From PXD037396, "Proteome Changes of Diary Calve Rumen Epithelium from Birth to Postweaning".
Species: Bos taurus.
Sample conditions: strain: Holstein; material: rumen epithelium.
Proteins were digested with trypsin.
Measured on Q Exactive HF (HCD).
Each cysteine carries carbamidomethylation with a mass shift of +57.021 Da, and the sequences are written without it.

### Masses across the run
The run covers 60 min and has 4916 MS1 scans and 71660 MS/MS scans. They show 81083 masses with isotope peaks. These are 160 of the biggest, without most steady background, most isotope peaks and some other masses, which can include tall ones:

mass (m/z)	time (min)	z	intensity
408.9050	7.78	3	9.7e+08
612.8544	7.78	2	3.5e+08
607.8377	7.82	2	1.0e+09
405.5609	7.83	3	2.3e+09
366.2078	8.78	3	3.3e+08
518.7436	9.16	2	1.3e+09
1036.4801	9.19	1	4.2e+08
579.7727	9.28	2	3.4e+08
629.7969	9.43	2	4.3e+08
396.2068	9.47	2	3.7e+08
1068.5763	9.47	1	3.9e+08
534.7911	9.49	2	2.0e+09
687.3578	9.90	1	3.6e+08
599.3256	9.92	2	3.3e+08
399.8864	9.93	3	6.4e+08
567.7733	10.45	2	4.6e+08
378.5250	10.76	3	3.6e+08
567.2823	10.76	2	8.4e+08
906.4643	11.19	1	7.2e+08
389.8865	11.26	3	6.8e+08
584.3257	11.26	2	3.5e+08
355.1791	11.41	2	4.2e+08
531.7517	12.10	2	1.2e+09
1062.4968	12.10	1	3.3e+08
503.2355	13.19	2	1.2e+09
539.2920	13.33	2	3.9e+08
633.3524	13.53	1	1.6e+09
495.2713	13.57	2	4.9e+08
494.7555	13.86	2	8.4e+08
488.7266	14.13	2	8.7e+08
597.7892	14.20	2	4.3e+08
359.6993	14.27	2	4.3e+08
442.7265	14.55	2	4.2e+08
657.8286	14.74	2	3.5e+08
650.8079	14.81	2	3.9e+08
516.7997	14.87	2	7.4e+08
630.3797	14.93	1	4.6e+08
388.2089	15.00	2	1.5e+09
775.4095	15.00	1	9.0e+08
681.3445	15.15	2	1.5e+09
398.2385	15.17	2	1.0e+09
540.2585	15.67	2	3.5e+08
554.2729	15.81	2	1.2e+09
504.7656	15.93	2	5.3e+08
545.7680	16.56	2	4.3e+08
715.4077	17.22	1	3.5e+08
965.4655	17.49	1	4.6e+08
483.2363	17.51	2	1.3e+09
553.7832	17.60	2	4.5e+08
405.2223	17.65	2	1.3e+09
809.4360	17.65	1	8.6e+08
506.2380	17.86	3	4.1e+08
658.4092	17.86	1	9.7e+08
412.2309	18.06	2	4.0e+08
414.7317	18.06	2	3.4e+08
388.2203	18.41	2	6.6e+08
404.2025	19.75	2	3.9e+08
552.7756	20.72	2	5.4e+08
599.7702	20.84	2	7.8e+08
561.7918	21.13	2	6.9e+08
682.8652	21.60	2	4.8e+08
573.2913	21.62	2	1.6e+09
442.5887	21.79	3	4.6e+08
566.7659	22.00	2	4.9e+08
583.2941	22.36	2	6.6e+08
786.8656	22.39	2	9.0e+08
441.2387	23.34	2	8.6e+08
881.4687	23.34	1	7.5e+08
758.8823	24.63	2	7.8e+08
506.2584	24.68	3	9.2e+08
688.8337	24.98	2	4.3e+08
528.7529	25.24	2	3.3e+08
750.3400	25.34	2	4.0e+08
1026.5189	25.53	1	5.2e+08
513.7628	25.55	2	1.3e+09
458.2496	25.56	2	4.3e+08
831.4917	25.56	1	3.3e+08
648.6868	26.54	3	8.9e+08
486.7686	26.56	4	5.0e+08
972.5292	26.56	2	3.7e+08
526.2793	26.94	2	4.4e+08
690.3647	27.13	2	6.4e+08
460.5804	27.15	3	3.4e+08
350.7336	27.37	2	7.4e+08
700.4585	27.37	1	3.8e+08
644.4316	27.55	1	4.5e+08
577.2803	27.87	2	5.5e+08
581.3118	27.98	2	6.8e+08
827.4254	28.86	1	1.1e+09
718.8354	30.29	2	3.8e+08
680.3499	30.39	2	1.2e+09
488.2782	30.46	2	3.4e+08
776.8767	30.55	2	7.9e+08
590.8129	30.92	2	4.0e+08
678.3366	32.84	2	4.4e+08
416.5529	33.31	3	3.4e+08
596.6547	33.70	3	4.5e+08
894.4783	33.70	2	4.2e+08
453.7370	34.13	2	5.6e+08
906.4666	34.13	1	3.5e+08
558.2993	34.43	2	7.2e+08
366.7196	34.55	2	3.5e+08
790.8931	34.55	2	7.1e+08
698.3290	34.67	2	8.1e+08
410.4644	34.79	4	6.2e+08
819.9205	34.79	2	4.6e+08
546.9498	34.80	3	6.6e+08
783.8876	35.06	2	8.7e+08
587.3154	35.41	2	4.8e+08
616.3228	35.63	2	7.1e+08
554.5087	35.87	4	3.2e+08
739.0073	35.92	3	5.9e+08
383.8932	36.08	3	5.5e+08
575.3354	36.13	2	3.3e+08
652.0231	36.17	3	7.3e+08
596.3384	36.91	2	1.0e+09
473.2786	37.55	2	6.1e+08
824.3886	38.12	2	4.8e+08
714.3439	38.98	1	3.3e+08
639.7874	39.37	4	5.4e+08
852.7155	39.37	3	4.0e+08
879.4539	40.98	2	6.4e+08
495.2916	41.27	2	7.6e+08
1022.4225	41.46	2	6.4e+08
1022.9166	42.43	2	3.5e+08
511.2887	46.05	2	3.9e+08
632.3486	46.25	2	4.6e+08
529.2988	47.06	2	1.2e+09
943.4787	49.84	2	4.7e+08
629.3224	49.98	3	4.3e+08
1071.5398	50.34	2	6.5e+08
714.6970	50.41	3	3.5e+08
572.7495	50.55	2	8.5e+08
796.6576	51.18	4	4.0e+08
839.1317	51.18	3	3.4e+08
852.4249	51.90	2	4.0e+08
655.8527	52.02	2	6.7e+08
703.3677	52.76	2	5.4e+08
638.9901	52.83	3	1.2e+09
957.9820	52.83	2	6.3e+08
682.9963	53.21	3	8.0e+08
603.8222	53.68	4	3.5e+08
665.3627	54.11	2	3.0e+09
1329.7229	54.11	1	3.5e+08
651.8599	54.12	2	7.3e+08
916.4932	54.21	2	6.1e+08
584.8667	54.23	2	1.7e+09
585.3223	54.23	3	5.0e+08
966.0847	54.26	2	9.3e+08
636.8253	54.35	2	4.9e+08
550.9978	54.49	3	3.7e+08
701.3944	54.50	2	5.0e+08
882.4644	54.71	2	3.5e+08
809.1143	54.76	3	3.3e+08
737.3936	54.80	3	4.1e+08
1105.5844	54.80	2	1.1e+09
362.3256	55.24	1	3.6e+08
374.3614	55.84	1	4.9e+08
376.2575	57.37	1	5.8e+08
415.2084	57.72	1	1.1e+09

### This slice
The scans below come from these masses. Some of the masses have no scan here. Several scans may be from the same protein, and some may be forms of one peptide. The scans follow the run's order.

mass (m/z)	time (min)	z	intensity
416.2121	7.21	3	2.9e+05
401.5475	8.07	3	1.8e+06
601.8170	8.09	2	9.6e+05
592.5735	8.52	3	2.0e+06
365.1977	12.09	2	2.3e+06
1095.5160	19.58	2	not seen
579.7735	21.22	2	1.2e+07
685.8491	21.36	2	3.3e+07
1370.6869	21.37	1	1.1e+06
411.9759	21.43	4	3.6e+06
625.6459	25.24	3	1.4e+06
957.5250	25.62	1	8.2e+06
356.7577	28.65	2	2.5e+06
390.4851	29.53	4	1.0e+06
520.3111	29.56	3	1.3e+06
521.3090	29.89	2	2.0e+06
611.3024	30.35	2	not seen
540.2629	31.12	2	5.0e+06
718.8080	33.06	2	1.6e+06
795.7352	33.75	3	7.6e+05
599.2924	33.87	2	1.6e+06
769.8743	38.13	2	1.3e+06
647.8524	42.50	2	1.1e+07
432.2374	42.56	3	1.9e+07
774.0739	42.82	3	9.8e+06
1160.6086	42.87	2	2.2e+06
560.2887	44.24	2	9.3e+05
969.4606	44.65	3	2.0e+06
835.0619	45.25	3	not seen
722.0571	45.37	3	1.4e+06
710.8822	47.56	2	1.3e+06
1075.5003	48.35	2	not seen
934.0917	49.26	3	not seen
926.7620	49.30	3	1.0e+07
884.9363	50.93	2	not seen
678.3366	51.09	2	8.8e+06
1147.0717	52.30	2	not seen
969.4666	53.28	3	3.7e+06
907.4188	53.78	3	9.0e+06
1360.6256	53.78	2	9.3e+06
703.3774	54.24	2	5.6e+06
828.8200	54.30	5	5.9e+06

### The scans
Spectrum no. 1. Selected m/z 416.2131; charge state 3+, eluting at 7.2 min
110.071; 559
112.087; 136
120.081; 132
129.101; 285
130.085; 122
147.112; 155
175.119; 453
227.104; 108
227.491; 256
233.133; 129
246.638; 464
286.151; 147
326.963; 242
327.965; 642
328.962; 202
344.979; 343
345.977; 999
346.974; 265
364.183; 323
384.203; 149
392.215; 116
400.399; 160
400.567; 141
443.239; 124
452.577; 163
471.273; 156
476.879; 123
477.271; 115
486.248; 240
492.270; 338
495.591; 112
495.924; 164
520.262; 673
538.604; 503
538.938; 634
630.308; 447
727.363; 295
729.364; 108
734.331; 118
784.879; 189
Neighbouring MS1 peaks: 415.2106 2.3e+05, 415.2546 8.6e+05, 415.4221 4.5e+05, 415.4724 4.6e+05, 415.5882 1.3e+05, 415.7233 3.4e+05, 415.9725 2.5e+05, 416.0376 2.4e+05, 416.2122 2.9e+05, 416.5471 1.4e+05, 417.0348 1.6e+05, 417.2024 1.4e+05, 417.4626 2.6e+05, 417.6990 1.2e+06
Best match: REPHPPEQEK, probability 90%
Peak assignments: 110.071 is H immonium | 112.087 is R-NH3 immonium | 129.101 is y1-H2O | 130.085 is y1-NH3 | 147.112 is y1 | 286.151 is b2 | 364.183 is y6^2 | 492.270 is a4 | 520.262 is b4 | 630.308 is y5 | 727.363 is y6

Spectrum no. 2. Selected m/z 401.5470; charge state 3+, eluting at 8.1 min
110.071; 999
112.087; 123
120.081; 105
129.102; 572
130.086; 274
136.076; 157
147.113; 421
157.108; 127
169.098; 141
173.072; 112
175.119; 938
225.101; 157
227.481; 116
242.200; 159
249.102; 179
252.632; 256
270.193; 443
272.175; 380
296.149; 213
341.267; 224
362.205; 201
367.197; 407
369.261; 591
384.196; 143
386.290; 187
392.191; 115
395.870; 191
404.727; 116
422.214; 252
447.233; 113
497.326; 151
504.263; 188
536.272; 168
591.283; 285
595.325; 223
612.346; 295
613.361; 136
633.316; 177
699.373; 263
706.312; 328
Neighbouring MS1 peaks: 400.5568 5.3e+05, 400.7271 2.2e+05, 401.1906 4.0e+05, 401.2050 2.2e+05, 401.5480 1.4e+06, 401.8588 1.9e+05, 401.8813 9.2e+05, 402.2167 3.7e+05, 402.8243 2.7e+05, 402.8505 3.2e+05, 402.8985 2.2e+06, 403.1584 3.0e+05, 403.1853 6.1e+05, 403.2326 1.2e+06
Best match: RIVQN[Deamidated]SHGYK, probability 99%
Peak assignments: 110.071 is H immonium | 112.087 is R-NH3 immonium | 129.102 is y1-H2O | 130.086 is y1-NH3 | 136.076 is Y immonium | 147.113 is y1 | 242.200 is a2 | 252.632 is y4^2 | 270.193 is b2 | 296.149 is y5^2 | 341.267 is a3 | 367.197 is y3 | 369.261 is b3 | 395.870 is parent-NH3^3 | 447.233 is b8^2 | 497.326 is b4 | 504.263 is y4 | 591.283 is y5 | 595.325 is b5-NH3 | 612.346 is b5 | 699.373 is b6 | 706.312 is y6

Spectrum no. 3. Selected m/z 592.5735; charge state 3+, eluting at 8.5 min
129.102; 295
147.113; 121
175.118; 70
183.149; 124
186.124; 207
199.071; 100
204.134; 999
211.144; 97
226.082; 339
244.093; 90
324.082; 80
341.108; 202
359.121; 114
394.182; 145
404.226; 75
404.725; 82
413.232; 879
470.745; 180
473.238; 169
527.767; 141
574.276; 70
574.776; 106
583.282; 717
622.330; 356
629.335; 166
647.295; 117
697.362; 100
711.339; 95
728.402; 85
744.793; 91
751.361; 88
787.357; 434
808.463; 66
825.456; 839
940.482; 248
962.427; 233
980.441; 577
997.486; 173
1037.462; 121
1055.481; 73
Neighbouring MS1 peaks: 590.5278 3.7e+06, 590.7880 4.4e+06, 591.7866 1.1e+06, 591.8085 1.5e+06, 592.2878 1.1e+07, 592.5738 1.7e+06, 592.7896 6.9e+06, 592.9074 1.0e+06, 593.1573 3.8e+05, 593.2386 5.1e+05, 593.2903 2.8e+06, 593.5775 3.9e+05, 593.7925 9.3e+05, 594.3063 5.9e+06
Best match: ASEDGESVGHCPSCQR, probability 60%
Peak assignments: 175.118 is y1 | 647.295 is y5 | 744.793 is y13^2
Likely co-fragmented peptide: ENDPVRGPDGK, charge 2, m/z 592.29; its peaks: 147.113 is y1 | 204.134 is y2 | 244.093 is b2 | 359.121 is b3 | 473.238 is y5 | 629.335 is y6 | 711.339 is b6 | 728.402 is y7 | 825.456 is y8 | 940.482 is y9 | 980.441 is b9 | 1037.462 is b10

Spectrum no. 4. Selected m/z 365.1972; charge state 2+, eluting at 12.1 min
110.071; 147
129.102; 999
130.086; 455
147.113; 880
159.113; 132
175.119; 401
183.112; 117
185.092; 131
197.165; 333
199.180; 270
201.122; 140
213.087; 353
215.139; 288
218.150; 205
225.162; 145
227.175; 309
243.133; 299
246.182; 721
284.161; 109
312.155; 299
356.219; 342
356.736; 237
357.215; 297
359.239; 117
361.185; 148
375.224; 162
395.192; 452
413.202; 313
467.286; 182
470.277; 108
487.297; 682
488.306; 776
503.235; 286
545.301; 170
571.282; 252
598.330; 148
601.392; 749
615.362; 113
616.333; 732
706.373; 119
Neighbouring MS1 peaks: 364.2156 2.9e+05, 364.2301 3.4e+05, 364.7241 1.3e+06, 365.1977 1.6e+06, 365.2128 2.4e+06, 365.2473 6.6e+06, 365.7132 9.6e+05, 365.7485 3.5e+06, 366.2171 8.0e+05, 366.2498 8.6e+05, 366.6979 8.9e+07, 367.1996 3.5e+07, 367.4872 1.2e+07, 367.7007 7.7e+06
Best match: unidentified

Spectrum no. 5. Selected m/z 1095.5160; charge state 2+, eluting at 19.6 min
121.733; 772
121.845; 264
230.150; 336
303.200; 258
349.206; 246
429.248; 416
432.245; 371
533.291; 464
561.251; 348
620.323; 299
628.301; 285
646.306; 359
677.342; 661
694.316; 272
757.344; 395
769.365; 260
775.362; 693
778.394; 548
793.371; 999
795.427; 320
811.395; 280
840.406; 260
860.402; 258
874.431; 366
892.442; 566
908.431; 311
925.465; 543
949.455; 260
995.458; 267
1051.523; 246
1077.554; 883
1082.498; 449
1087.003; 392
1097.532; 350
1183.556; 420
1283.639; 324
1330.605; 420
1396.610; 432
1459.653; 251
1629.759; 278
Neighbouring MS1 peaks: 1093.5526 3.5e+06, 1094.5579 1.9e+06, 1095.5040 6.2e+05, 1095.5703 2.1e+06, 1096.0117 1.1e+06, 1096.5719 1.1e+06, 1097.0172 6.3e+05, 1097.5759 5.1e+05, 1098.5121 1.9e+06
Best match: TKSEN[Deamidated]GLEFTSSGSANTETTK, probability 85%
Peak assignments: 230.150 is b2 | 349.206 is y3 | 561.251 is b5 | 860.402 is b8 | 908.431 is y9 | 995.458 is y10 | 1082.498 is y11 | 1087.003 is parent-NH3^2 | 1183.556 is y12 | 1330.605 is y13 | 1459.653 is y14 | 1629.759 is y16

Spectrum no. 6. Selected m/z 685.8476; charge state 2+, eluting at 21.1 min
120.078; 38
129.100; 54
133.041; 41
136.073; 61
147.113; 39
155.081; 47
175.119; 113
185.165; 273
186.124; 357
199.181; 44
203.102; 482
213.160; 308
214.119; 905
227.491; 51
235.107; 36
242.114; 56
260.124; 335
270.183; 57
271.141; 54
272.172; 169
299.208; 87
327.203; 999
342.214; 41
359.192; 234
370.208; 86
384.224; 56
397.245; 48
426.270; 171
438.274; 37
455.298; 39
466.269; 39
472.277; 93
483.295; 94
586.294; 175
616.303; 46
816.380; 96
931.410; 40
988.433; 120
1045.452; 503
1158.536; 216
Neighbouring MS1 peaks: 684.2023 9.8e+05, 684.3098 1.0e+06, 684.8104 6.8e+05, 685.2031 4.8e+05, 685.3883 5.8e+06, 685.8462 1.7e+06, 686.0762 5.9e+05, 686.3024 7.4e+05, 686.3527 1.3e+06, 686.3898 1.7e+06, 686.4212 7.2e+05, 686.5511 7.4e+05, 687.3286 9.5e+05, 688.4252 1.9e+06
Best match: VLIGGDETPEGQR, probability 99%
Peak assignments: 175.119 is y1 | 185.165 is a2 | 213.160 is b2 | 586.294 is y5 | 816.380 is y7 | 931.410 is y8 | 988.433 is y9 | 1045.452 is y10 | 1158.536 is y11

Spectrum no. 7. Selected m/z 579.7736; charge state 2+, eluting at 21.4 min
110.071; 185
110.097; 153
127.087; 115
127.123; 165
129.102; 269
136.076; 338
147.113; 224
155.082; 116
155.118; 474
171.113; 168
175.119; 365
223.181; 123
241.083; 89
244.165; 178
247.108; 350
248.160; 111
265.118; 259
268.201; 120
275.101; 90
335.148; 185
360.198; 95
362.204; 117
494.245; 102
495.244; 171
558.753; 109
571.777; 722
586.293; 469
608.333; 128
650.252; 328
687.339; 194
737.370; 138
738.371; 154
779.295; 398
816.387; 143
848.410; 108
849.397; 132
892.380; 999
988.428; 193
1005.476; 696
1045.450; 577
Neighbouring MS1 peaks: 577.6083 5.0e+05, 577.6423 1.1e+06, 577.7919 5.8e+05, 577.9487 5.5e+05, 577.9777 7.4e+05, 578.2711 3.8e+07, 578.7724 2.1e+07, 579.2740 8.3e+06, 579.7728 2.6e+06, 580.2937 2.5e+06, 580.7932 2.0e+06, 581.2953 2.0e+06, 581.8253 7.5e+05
Against scan 6, this peptide measures about 212.15 Da lighter. Recurring here: scan 6's y1, y5, y7, y9 and y10.
Best match: IGGDETPEGQR, probability 99%
Peak assignments: 171.113 is b2 | 175.119 is y1 | 360.198 is y3 | 586.293 is y5 | 687.339 is y6 | 816.387 is y7 | 988.428 is y9 | 1045.450 is y10

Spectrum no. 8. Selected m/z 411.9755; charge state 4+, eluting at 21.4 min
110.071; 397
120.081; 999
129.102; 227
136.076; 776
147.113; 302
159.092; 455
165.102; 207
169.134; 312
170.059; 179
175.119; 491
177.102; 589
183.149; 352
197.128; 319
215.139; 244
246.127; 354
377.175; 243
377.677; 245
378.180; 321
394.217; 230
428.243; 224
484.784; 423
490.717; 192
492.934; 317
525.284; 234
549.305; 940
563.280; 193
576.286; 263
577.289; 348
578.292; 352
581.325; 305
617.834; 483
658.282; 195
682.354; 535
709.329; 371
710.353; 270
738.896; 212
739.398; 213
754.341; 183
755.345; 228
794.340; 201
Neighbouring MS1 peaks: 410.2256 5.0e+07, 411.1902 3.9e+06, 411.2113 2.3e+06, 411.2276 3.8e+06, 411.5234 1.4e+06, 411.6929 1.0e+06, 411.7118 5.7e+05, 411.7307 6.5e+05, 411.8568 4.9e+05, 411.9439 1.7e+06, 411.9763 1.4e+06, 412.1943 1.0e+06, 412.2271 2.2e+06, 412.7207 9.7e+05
Best match: APLEHELGREPQLR, probability 99%
Peak assignments: 110.071 is H immonium | 175.119 is y1 | 394.217 is y13^4 | 428.243 is y7^2 | 484.784 is y8^2 | 492.934 is y12^3 | 525.284 is y13^3 | 549.305 is y9^2 | 617.834 is y10^2 | 682.354 is y11^2 | 738.896 is y12^2 | 739.398 is y12^2 isotope

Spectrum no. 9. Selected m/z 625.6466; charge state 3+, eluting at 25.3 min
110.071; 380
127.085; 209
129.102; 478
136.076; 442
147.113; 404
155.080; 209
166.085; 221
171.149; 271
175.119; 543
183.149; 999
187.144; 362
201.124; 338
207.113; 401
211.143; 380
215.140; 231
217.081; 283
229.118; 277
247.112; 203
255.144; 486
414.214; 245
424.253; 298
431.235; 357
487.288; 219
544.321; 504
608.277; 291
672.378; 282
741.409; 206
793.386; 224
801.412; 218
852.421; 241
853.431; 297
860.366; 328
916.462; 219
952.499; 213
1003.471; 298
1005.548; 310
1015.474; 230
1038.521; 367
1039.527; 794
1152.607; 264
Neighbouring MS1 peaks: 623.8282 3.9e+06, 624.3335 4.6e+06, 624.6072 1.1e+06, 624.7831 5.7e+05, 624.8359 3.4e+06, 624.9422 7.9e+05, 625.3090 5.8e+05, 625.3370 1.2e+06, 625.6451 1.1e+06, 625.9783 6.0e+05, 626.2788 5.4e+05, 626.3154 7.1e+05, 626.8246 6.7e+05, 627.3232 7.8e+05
Best match: LKEELQMSDEQLQQR, probability 99%
Peak assignments: 175.119 is y1 | 414.214 is y3-NH3 | 431.235 is y3 | 544.321 is y4 | 672.378 is y5 | 741.409 is b6 | 801.412 is y6 | 916.462 is y7 | 1003.471 is y8

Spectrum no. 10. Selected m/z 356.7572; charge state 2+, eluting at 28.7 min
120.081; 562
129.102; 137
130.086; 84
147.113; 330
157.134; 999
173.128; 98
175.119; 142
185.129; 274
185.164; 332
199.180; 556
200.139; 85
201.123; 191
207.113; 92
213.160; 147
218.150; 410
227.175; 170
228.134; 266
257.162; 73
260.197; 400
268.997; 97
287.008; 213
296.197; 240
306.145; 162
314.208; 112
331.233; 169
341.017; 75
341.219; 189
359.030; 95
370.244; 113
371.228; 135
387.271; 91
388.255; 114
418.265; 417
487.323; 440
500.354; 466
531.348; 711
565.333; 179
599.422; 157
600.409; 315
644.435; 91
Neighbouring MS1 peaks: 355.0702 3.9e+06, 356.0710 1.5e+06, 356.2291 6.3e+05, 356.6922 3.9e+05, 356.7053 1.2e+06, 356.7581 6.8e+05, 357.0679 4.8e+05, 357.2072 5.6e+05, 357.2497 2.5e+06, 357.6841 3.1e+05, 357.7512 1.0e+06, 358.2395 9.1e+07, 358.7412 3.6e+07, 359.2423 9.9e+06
Best match: unassigned

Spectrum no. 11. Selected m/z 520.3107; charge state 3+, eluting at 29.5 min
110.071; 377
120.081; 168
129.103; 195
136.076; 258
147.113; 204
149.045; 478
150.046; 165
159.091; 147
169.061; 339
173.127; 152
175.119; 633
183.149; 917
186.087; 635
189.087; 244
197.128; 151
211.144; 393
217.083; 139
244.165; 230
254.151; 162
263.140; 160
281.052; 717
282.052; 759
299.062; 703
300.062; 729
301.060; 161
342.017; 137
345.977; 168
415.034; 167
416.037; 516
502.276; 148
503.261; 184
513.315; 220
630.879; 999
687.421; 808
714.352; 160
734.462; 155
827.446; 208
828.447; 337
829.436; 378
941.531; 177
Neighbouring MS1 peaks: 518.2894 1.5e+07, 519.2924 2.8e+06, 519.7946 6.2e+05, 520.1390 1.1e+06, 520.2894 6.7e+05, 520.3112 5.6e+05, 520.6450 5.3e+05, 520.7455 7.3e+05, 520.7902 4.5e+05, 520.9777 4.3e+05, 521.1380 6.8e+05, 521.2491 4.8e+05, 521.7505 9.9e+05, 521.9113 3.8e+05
Best match: GQLGALERPVLIHR, probability 90%
Peak assignments: 110.071 is H immonium | 169.061 is b2-NH3 | 175.119 is y1 | 186.087 is b2 | 630.879 is y11^2 | 687.421 is y12^2 | 734.462 is y6

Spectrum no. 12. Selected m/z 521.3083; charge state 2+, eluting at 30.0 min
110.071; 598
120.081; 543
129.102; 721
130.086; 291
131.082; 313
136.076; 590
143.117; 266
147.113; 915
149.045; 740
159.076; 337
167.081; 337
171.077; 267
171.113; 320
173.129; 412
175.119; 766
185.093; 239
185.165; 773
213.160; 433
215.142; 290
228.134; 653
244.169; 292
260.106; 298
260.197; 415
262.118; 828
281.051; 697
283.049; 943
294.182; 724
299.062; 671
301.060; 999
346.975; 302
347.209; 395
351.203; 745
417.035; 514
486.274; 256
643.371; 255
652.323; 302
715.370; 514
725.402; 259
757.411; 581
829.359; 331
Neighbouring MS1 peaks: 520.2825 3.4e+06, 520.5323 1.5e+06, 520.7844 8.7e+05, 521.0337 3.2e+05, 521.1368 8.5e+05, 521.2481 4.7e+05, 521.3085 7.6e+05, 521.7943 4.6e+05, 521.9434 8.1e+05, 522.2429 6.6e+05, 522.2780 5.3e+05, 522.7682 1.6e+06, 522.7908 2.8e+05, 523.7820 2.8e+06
Best match: none found

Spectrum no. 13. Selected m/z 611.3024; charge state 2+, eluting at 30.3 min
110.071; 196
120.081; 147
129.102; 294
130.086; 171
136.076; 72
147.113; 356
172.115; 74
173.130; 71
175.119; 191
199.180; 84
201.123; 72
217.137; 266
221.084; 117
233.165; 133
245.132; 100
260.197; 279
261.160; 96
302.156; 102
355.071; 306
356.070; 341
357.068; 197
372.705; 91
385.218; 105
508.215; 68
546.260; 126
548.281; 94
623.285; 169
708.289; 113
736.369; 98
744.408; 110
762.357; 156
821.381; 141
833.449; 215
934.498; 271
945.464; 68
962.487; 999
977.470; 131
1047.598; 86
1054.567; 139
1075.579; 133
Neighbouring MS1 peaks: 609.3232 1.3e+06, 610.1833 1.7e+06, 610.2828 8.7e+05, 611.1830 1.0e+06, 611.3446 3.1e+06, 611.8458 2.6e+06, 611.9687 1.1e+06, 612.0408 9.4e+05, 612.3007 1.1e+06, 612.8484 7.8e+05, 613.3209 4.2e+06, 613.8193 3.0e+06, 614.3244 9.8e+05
Best match: MLGVLAESCGGK, probability 99%
Peak assignments: 129.102 is y1-H2O | 130.086 is y1-NH3 | 147.113 is y1 | 217.137 is a2 | 245.132 is b2 | 261.160 is y3 | 302.156 is b3 | 508.215 is y5 | 708.289 is y7 | 821.381 is y8 | 977.470 is y10

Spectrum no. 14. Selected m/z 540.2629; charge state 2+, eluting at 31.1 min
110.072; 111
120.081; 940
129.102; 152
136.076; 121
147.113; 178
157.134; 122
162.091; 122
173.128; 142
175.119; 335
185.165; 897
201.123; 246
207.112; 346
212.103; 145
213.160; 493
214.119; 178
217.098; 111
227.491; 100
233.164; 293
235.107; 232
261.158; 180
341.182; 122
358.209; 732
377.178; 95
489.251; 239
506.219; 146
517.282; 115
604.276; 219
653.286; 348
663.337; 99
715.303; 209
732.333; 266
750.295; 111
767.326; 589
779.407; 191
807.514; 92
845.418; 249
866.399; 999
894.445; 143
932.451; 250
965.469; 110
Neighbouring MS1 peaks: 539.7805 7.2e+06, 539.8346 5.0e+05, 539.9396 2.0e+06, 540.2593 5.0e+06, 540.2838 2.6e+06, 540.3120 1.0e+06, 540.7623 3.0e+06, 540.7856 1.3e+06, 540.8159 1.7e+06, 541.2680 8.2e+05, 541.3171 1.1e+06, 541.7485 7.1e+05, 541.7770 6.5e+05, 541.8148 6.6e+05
Best match: FSLQDMPNK, probability 99%
Peak assignments: 120.081 is F immonium | 129.102 is y1-H2O | 147.113 is y1 | 207.112 is a2 | 217.098 is b2-H2O | 235.107 is b2 | 261.158 is y2 | 341.182 is y3-NH3 | 358.209 is y3 | 489.251 is y4 | 604.276 is y5 | 715.303 is y6-NH3 | 732.333 is y6 | 845.418 is y7 | 932.451 is y8

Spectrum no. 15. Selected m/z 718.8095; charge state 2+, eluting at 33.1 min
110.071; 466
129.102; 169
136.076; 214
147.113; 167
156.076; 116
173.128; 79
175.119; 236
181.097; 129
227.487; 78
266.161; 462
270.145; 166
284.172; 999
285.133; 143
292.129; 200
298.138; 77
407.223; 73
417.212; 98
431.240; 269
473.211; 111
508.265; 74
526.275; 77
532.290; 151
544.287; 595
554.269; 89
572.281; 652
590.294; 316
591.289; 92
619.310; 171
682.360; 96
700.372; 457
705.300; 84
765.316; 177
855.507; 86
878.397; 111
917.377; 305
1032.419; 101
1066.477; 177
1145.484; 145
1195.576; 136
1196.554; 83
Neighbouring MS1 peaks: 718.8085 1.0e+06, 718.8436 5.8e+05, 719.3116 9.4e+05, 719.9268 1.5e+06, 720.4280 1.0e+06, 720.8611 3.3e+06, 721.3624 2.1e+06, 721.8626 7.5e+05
Best match: YQIDPDACFSAK with a sodium ion in place of a proton (+21.982 Da); the site is not settled, probability 40%
Peak assignments: 129.102 is y1-H2O | 136.076 is Y immonium | 147.113 is y1 | 292.129 is b2 | 917.377 is y8 | 1145.484 is y10

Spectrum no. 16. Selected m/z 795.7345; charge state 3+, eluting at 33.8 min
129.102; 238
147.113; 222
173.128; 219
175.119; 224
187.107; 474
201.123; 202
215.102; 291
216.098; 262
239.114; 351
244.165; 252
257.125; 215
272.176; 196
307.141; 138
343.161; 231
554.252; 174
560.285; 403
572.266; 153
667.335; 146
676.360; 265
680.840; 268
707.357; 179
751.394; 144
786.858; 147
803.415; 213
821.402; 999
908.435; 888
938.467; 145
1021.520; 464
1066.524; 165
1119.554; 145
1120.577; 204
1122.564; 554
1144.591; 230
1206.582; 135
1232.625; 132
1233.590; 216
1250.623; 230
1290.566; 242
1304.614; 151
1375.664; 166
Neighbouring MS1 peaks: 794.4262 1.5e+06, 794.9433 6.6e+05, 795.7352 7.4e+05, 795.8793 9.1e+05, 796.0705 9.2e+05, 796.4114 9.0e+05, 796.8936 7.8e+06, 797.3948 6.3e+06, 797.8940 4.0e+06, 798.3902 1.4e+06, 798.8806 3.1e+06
Best match: SIPHTISSDQLSSENLSSAVGQK, probability 90%
Peak assignments: 129.102 is y1-H2O | 147.113 is y1 | 173.128 is a2 | 201.123 is b2 | 560.285 is y11^2 | 676.360 is y7 | 938.467 is b9 | 1066.524 is b10 | 1119.554 is y11 | 1206.582 is y12

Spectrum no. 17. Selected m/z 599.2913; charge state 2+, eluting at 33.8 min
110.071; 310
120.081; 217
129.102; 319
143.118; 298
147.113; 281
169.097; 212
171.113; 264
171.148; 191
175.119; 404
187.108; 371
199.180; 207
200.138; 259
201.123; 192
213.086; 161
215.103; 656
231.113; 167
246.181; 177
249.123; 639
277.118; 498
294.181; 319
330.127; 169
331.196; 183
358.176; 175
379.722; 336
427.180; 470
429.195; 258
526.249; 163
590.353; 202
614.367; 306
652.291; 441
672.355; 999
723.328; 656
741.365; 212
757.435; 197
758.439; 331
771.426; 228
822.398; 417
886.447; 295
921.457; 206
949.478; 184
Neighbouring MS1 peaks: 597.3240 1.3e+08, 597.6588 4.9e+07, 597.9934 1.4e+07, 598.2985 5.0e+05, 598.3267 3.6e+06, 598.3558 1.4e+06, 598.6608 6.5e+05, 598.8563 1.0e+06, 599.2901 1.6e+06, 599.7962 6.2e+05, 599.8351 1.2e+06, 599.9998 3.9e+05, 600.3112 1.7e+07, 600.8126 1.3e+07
Best match: EFVVAGGEDFK, probability 99%
Peak assignments: 120.081 is F immonium | 129.102 is y1-H2O | 147.113 is y1 | 249.123 is a2 | 277.118 is b2 | 294.181 is y2 | 358.176 is b3-H2O | 652.291 is y6 | 723.328 is y7 | 822.398 is y8 | 921.457 is y9

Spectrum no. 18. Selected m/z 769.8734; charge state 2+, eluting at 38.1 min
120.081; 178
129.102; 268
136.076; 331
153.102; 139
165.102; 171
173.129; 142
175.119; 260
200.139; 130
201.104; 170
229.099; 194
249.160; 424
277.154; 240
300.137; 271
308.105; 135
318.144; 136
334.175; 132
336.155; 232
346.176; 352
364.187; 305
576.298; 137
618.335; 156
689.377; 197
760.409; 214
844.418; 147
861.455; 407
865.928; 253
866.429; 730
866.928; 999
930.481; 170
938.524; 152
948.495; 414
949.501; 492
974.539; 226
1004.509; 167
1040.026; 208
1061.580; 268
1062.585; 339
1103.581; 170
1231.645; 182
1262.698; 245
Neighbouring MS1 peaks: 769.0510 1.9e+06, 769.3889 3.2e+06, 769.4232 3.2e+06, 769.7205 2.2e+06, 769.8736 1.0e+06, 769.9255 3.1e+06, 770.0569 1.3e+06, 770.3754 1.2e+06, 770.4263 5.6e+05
Best match: FCQELTAAAQPFR, probability 99%
Peak assignments: 120.081 is F immonium | 175.119 is y1 | 308.105 is b2 | 618.335 is y5 | 689.377 is y6 | 760.409 is y7 | 861.455 is y8 | 974.539 is y9 | 1103.581 is y10 | 1231.645 is y11
Likely co-fragmented peptide: LYSILGTTLKDEGK, charge 2, m/z 769.43; its peaks: 277.154 is b2 | 364.187 is b3 | 576.298 is y5 | 948.495 is y9 | 1061.580 is y10

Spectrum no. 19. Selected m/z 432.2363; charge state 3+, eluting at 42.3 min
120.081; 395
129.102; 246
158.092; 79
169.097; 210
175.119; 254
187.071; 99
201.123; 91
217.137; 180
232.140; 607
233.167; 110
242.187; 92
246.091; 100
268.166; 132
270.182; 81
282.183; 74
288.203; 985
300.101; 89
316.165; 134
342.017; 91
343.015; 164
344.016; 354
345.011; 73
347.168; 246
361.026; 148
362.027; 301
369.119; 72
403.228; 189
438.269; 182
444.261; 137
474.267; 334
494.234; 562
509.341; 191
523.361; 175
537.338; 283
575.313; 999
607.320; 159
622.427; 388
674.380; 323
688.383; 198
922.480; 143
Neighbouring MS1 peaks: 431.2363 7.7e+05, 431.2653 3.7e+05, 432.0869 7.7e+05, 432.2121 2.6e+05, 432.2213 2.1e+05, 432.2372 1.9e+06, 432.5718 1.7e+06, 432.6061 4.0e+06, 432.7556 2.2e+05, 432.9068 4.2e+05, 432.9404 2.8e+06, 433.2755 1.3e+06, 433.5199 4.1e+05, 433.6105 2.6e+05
Best match: MLKPAFIFDGR, probability 99%
Peak assignments: 120.081 is F immonium | 158.092 is y1-NH3 | 175.119 is y1 | 217.137 is a2 | 232.140 is y2 | 316.165 is int(PAF) | 347.168 is y3 | 444.261 is int(KPAF) | 494.234 is y4 | 607.320 is y5 | 688.383 is b6 | 922.480 is y8
Likely co-fragmented peptide: LKLPAVVTADLR, charge 3, m/z 432.61; its peaks: 242.187 is b2 | 288.203 is y2 | 403.228 is y3 | 474.267 is y4 | 523.361 is b5 | 575.313 is y5 | 622.427 is b6 | 674.380 is y6

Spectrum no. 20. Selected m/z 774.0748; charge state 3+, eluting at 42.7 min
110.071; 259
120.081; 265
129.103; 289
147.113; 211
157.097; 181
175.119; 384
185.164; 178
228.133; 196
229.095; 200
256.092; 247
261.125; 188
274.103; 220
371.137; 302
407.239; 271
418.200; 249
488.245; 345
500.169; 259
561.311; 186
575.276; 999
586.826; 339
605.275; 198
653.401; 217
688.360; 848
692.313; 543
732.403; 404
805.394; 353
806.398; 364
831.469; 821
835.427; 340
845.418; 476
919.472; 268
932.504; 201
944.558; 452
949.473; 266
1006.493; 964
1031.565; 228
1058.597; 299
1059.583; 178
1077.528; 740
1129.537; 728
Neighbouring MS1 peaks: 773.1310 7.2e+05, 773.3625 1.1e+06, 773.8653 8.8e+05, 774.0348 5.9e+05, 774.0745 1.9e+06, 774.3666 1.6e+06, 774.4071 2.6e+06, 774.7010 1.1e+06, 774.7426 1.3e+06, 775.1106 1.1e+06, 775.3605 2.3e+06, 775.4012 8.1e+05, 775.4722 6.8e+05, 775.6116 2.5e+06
Best match: VIGHPDIVINNAAGNFISPSER, probability 99%
Peak assignments: 110.071 is H immonium | 120.081 is F immonium | 175.119 is y1 | 185.164 is a2 | 228.133 is int(IN) | 407.239 is b4 | 488.245 is y4 | 575.276 is y5 | 586.826 is b11^2 | 688.360 is y6 | 732.403 is b7 | 831.469 is b8 | 835.427 is y7 | 944.558 is b9 | 949.473 is y8 | 1006.493 is y9 | 1058.597 is b10 | 1077.528 is y10

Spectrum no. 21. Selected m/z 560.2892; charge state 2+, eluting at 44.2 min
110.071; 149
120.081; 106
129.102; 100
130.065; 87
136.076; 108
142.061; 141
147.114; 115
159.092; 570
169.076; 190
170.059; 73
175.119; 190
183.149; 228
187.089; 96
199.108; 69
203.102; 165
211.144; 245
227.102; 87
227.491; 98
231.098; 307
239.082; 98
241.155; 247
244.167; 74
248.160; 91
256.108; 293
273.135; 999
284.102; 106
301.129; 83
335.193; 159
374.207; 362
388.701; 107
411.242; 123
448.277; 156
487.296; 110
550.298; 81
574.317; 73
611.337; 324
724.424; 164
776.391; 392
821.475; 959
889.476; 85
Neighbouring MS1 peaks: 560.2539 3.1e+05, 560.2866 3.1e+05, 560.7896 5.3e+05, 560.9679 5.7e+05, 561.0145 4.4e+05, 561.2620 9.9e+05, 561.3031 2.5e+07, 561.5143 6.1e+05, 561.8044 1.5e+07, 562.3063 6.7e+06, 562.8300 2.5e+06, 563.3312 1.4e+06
Best match: TELPELFDR, probability 95%
Peak assignments: 120.081 is F immonium | 175.119 is y1 | 203.102 is a2 | 231.098 is b2 | 388.701 is y6^2 | 550.298 is y4 | 776.391 is y6 | 889.476 is y7

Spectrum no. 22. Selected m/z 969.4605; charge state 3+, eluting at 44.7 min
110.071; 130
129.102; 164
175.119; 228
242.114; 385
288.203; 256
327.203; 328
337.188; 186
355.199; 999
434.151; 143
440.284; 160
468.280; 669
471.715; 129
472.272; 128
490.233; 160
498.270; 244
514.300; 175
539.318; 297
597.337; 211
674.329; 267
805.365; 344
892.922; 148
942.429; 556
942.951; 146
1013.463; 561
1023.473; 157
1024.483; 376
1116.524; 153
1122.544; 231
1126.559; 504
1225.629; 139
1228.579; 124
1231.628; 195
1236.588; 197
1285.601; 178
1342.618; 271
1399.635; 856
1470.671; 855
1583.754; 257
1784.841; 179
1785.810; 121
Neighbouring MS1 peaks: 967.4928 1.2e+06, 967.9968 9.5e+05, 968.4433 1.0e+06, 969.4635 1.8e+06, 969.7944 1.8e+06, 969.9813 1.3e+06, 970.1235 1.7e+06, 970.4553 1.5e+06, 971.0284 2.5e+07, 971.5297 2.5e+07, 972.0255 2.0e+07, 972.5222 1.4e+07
Best match: KICCIGAGYVGGPTCSVIAHMCPEIR, probability 99%
Peak assignments: 110.071 is H immonium | 175.119 is y1 | 288.203 is y2 | 434.151 is int(ICC) | 471.715 is y7^2 | 514.300 is y4 | 674.329 is y5 | 805.365 is y6 | 892.922 is y16^2 | 942.429 is y7 | 1013.463 is y8 | 1023.473 is b9 | 1116.524 is y21^2 | 1122.544 is b10 | 1126.559 is y9 | 1225.629 is y10 | 1236.588 is b12 | 1784.841 is y16

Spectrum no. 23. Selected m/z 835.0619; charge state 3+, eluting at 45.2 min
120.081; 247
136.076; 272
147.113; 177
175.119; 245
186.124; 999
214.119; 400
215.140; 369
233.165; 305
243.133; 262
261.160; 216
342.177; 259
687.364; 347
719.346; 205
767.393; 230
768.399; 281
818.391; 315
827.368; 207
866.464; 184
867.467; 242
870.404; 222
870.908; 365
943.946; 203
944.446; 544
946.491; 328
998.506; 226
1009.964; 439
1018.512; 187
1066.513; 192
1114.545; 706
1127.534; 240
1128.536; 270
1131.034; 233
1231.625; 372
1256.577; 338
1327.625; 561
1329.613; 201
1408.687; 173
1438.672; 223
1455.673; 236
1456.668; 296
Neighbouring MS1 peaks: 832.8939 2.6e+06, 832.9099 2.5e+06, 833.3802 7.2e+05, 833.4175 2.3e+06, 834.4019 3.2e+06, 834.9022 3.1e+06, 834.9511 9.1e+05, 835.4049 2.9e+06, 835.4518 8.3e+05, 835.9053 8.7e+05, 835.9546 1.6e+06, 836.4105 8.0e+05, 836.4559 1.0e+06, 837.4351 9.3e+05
Best match: ELELMFGCQ[Deamidated]VEGDAAETPPRPR, probability 70%
Peak assignments: 120.081 is F immonium | 175.119 is y1 | 215.140 is a2 | 243.133 is b2 | 870.908 is y16^2 | 944.446 is y17^2 | 1009.964 is y18^2 | 1066.513 is y19^2 | 1131.034 is y20^2

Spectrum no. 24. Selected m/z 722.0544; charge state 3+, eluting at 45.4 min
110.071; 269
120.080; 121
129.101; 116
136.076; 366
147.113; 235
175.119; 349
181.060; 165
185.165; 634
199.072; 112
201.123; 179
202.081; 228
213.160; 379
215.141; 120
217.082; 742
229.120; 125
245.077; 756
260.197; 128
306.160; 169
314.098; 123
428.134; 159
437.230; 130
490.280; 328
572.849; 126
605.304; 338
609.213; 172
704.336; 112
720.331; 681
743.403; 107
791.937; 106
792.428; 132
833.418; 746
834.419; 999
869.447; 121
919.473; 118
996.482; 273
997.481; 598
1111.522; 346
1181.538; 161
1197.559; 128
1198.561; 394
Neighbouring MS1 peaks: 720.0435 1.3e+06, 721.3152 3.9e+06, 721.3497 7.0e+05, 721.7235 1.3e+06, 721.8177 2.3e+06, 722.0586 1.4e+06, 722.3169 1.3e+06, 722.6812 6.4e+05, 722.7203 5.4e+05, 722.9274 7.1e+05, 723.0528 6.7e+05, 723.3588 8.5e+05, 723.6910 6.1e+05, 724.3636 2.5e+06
Best match: IVITGDADIDHDQ[Deamidated]VLVQAIK, probability 25%; IVITGDADIDHDQVLVQ[Deamidated]AIK, probability 20%; IVITGDADIDHDQVLVQAIK picked at isotope +1, probability 10%
Peak assignments under the best match: 110.071 is H immonium | 129.101 is y1-H2O | 147.113 is y1 | 185.165 is a2 | 213.160 is b2 | 260.197 is y2 | 869.447 is y16^2

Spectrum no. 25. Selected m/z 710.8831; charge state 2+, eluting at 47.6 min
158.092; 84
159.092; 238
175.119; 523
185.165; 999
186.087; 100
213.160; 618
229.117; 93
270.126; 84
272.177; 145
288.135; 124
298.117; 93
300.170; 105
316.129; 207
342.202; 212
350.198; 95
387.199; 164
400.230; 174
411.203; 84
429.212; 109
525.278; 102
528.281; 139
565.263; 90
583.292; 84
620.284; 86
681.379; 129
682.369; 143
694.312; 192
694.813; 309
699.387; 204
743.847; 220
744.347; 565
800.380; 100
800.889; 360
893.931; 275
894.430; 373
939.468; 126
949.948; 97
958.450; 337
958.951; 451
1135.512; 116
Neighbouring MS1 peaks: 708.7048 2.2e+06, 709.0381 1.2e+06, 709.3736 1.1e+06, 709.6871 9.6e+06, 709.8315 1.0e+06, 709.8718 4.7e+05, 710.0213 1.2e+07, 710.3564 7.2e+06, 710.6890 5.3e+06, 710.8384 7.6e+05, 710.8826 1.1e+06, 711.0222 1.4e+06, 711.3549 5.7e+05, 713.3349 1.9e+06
Best match: LPGTIWSYTQVR, probability 60%; LWDLTTGTTTRR, probability 10%
The evidence is split between these peptides.
Peak assignments under the best match: 158.092 is y1-NH3 | 159.092 is W immonium | 175.119 is y1 | 939.468 is y7
Likely co-fragmented peptide: LVEWIVMQCGPDVGRPDR, charge 3, m/z 709.69; its peaks: 213.160 is b2 | 342.202 is b3 | 387.199 is y3 | 528.281 is b4 | 699.387 is y6

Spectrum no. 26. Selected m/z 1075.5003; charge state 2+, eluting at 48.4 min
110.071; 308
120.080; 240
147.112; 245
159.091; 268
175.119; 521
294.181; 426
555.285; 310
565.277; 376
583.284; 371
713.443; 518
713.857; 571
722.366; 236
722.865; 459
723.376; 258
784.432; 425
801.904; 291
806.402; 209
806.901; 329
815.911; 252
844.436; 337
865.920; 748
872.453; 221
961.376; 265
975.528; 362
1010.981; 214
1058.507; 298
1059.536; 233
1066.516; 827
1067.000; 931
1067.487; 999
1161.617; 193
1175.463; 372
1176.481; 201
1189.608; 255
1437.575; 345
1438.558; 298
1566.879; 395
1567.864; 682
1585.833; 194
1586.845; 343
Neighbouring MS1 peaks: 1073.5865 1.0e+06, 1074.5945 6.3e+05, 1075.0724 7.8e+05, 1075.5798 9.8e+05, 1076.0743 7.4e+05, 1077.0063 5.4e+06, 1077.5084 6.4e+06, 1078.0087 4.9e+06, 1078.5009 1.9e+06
Best match: EHINLGCDVDFDIAGPSIR with a sodium ion in place of a proton (+21.982 Da) (unlocalised), probability 40%
Peak assignments: 110.071 is H immonium | 120.080 is F immonium | 175.119 is y1 | 713.443 is y7 | 961.376 is b8 | 975.528 is y9 | 1010.981 is y18^2 | 1066.516 is parent-H2O^2 | 1067.000 is parent-NH3^2 | 1175.463 is b10 | 1189.608 is y11 | 1437.575 is b12

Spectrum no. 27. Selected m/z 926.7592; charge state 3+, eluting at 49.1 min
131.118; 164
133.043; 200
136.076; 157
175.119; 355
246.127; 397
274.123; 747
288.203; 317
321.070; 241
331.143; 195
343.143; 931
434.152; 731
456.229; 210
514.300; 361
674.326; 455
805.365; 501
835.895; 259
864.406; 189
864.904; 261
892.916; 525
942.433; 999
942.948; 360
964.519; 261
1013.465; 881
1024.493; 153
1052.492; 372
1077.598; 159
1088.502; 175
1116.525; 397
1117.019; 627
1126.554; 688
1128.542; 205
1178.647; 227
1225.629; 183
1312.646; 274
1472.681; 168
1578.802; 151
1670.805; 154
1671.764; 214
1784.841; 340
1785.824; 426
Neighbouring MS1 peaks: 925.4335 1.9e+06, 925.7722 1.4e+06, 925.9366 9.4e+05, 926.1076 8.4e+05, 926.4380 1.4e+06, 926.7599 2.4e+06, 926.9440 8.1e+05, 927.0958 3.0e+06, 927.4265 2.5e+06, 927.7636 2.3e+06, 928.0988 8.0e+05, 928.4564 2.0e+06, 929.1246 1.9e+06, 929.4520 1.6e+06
Relative to scan 22, this peptide measures about 128.10 Da lighter. Shared peaks include scan 22's y6, y7, y8, y9, y10, y16, y16^2 and y21^2.
Best match: ICCIGAGYVGGPTCSVIAHMCPEIR, probability 99%
Peak assignments: 133.043 is C(cam) immonium | 136.076 is Y immonium | 175.119 is y1 | 246.127 is a2 | 274.123 is b2 | 288.203 is y2 | 321.070 is int(CC) | 331.143 is int(CIG) | 434.152 is b3 | 514.300 is y4 | 674.326 is y5 | 805.365 is y6 | 835.895 is y14^2 | 864.406 is y15^2 | 864.904 is y15^2 isotope | 892.916 is y16^2 | 942.433 is y7 | 1013.465 is y8 | 1052.492 is y19^2 | 1116.525 is y21^2 | 1117.019 is y21^2 isotope | 1126.554 is y9 | 1225.629 is y10 | 1312.646 is y11 | 1472.681 is y12 | 1670.805 is y14 | 1784.841 is y16

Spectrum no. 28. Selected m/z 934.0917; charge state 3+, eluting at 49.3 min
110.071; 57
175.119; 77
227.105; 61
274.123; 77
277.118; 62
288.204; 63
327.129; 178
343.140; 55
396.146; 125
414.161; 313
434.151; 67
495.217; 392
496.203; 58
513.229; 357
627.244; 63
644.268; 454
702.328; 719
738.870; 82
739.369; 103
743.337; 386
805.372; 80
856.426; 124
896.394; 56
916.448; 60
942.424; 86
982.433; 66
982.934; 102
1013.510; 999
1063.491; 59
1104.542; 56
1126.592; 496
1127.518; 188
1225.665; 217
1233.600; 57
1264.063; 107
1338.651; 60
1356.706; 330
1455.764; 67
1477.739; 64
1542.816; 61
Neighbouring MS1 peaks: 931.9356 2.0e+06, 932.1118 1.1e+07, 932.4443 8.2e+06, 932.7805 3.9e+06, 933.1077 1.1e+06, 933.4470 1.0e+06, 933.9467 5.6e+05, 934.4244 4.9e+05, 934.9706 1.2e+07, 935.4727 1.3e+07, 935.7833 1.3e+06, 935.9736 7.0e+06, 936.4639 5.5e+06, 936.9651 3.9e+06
Best match: no reliable match

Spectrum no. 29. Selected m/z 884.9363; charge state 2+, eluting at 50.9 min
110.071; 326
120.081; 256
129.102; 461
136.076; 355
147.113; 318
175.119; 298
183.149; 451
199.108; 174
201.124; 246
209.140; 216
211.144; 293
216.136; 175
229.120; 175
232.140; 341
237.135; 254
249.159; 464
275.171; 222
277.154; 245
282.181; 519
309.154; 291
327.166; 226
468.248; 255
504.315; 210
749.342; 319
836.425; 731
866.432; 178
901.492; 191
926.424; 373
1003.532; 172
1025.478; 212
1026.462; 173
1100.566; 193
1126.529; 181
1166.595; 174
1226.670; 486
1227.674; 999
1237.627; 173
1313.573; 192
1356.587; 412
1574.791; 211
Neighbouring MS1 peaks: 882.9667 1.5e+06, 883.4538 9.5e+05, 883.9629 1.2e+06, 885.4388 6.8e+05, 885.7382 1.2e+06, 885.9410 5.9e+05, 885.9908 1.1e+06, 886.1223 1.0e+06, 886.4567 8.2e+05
Best match: VSLLDDTVYECVVEK, probability 90%
Peak assignments: 129.102 is y1-H2O | 136.076 is Y immonium | 147.113 is y1 | 282.181 is b3-H2O | 926.424 is y7 | 1025.478 is y8 | 1126.529 is y9 | 1356.587 is y11

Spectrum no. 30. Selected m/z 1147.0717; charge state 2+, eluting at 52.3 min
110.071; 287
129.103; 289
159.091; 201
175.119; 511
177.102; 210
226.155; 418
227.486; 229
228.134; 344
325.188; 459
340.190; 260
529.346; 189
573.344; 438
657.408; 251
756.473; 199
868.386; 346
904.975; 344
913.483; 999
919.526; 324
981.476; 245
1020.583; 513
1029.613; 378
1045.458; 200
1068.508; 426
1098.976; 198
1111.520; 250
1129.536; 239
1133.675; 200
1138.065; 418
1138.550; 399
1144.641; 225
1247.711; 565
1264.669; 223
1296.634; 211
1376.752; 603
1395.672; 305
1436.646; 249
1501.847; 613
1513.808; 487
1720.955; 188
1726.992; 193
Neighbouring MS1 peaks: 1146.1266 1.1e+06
Best match: GFFDPNTHENLTYVQLLQR picked at isotope +1, probability 90%
Peak assignments: 110.071 is H immonium | 175.119 is y1 | 177.102 is a2 | 228.134 is int(NL) | 529.346 is y4 | 657.408 is y5 | 756.473 is y6 | 904.975 is y15-NH3^2 | 913.483 is y15^2 | 1020.583 is y8 | 1133.675 is y9 | 1138.065 is parent-NH3^2 | 1247.711 is y10 | 1376.752 is y11 | 1513.808 is y12

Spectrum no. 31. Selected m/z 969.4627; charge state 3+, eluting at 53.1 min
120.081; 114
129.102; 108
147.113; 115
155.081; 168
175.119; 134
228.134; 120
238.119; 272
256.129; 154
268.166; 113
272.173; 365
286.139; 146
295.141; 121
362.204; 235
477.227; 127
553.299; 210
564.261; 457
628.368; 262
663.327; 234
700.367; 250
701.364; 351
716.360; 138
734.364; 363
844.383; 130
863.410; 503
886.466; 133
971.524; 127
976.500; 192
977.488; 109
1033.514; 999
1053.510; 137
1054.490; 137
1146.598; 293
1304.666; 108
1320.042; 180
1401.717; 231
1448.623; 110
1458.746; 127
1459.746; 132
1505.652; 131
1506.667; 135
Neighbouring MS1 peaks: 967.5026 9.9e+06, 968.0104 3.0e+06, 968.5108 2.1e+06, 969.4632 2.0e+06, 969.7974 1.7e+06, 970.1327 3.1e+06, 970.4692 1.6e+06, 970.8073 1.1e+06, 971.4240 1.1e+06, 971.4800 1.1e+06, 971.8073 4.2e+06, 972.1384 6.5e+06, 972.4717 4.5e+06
Best match: VGEPGLFSVDCSEAGPGTLGLEAVSDSGAK, probability 75%
Peak assignments: 120.081 is F immonium | 129.102 is a2 | 147.113 is y1 | 155.081 is int(PG) | 238.119 is int(PGT-H2O) | 256.129 is int(PGT) | 268.166 is int(PGL) | 286.139 is b3 | 362.204 is y4 | 477.227 is y5 | 553.299 is b6 | 564.261 is y6 | 663.327 is y7 | 700.367 is b7 | 701.364 is y15^2 | 716.360 is y8-H2O | 734.364 is y8 | 863.410 is y9 | 886.466 is b9 | 976.500 is y10 | 1033.514 is y11 | 1146.598 is y12 | 1304.666 is y14 | 1401.717 is y15 | 1448.623 is b14 | 1458.746 is y16 | 1459.746 is y16 isotope | 1505.652 is b15 | 1506.667 is b15 isotope

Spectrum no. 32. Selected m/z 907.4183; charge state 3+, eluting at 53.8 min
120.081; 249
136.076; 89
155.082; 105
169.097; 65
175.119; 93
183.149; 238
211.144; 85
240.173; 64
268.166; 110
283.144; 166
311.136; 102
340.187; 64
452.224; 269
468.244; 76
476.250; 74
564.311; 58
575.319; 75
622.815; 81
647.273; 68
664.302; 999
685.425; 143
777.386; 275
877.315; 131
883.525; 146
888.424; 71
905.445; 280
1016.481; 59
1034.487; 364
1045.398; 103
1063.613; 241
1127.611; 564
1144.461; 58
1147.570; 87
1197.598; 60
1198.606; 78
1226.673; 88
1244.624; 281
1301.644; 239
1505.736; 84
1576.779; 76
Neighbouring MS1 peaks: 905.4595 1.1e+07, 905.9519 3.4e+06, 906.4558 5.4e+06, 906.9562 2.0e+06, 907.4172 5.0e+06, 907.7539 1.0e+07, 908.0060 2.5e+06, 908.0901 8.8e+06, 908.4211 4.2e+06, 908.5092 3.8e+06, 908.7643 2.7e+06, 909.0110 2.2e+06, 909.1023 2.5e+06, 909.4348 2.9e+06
Best match: YFYDQCPAVAGFGPIEQLPDYNR, probability 99%
Peak assignments: 120.081 is F immonium | 136.076 is Y immonium | 155.082 is int(GP) | 169.097 is int(PA) | 175.119 is y1 | 183.149 is int(PI-CO) | 211.144 is int(PI) | 268.166 is int(PAV) | 283.144 is a2 | 311.136 is b2 | 340.187 is int(PIE) | 452.224 is y3 | 468.244 is int(PIEQ) | 622.815 is y10^2 | 647.273 is y5-NH3 | 664.302 is y5 | 777.386 is y6 | 877.315 is b6 | 888.424 is y7-NH3 | 905.445 is y7 | 1016.481 is y8-H2O | 1034.487 is y8 | 1045.398 is b8 | 1147.570 is y9 | 1244.624 is y10 | 1301.644 is y11 | 1505.736 is y13 | 1576.779 is y14

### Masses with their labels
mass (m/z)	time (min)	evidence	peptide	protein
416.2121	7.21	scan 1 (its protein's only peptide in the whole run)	REPHPPEQEK	MYEF2 (rests on one peptide)
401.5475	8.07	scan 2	RIVQN[Deamidated]SHGYK	UGDH
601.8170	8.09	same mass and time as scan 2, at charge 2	RIVQN[Deamidated]SHGYK	UGDH
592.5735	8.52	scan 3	ASEDGESVGHCPSCQR (uncertain)	CLIC3, if the peptide is right
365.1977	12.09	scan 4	unassigned	-
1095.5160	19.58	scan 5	TKSEN[Deamidated]GLEFTSSGSANTETTK	VDAC1
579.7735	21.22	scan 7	IGGDETPEGQR	UGDH
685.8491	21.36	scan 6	VLIGGDETPEGQR	UGDH
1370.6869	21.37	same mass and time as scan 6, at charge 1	VLIGGDETPEGQR	UGDH
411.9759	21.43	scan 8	APLEHELGREPQLR	CLIC3
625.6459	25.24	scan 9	LKEELQMSDEQLQQR	VWA8
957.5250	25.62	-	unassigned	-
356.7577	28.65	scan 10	unassigned	-
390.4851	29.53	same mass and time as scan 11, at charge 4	GQLGALERPVLIHR	TARS2
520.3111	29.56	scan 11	GQLGALERPVLIHR	TARS2
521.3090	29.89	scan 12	unassigned	-
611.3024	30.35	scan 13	MLGVLAESCGGK	TARS2
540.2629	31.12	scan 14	FSLQDMPNK	UGDH
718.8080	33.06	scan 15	YQIDPDACFSAK with a sodium ion in place of a proton (+21.982 Da) (unlocalised) (only a guess)	VDAC1, if the peptide is right
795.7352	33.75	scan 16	SIPHTISSDQLSSENLSSAVGQK	VWA8
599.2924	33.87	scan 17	EFVVAGGEDFK	STRAP
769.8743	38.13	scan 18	FCQELTAAAQPFR	TARS2
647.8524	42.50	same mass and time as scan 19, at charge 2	MLKPAFIFDGR	UGDH
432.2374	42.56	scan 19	MLKPAFIFDGR	UGDH
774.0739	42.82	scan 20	VIGHPDIVINNAAGNFISPSER	DECR1
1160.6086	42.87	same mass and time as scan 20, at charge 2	VIGHPDIVINNAAGNFISPSER	DECR1
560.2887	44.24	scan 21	TELPELFDR	YARS2
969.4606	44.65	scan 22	KICCIGAGYVGGPTCSVIAHMCPEIR	UGDH
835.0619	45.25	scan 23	ELELMFGCQ[Deamidated]VEGDAAETPPRPR (uncertain)	MAP2K1, if the peptide is right
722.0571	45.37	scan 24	IVITGDADIDHDQ[Deamidated]VLVQAIK (only a guess)	EPB41, if the peptide is right
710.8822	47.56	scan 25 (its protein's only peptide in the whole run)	LPGTIWSYTQVR (uncertain)	IFFO2, if the peptide is right (rests on one peptide)
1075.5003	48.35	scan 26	EHINLGCDVDFDIAGPSIR and a sodium ion in place of a proton (+21.982 Da), position not fixed by the fragments (only a guess)	VDAC1, if the peptide is right
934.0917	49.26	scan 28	unassigned	-
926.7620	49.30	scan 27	ICCIGAGYVGGPTCSVIAHMCPEIR	UGDH
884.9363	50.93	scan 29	VSLLDDTVYECVVEK	EPB41
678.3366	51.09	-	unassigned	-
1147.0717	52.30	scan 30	GFFDPNTHENLTYVQLLQR picked at isotope +1	EPPK1
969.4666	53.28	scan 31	VGEPGLFSVDCSEAGPGTLGLEAVSDSGAK (uncertain)	-
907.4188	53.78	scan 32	YFYDQCPAVAGFGPIEQLPDYNR	UQCRC1
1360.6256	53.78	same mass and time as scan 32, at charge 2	YFYDQCPAVAGFGPIEQLPDYNR	UQCRC1
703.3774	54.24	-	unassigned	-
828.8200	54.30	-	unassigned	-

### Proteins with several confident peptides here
- Scans 2, 6, 7, 14, 19, 22 and 27: 7 peptides of UDP-glucose 6-dehydrogenase (UGDH, P12378). These scans cover residues 6-31, 115-124, 178-190, 432-442 and 482-490 of its 494 residues.
- Scans 9 and 16: 2 peptides of von Willebrand factor A domain-containing protein 8 (VWA8, F1MIM5). These scans cover residues 521-535 and 1298-1320 of its 1873 residues.
- Scans 11, 13 and 18: 3 peptides of Probable threonine--tRNA ligase, cytoplasmic (TARS2, F1MX06). These scans cover residues 184-196, 596-609 and 618-629 of its 741 residues.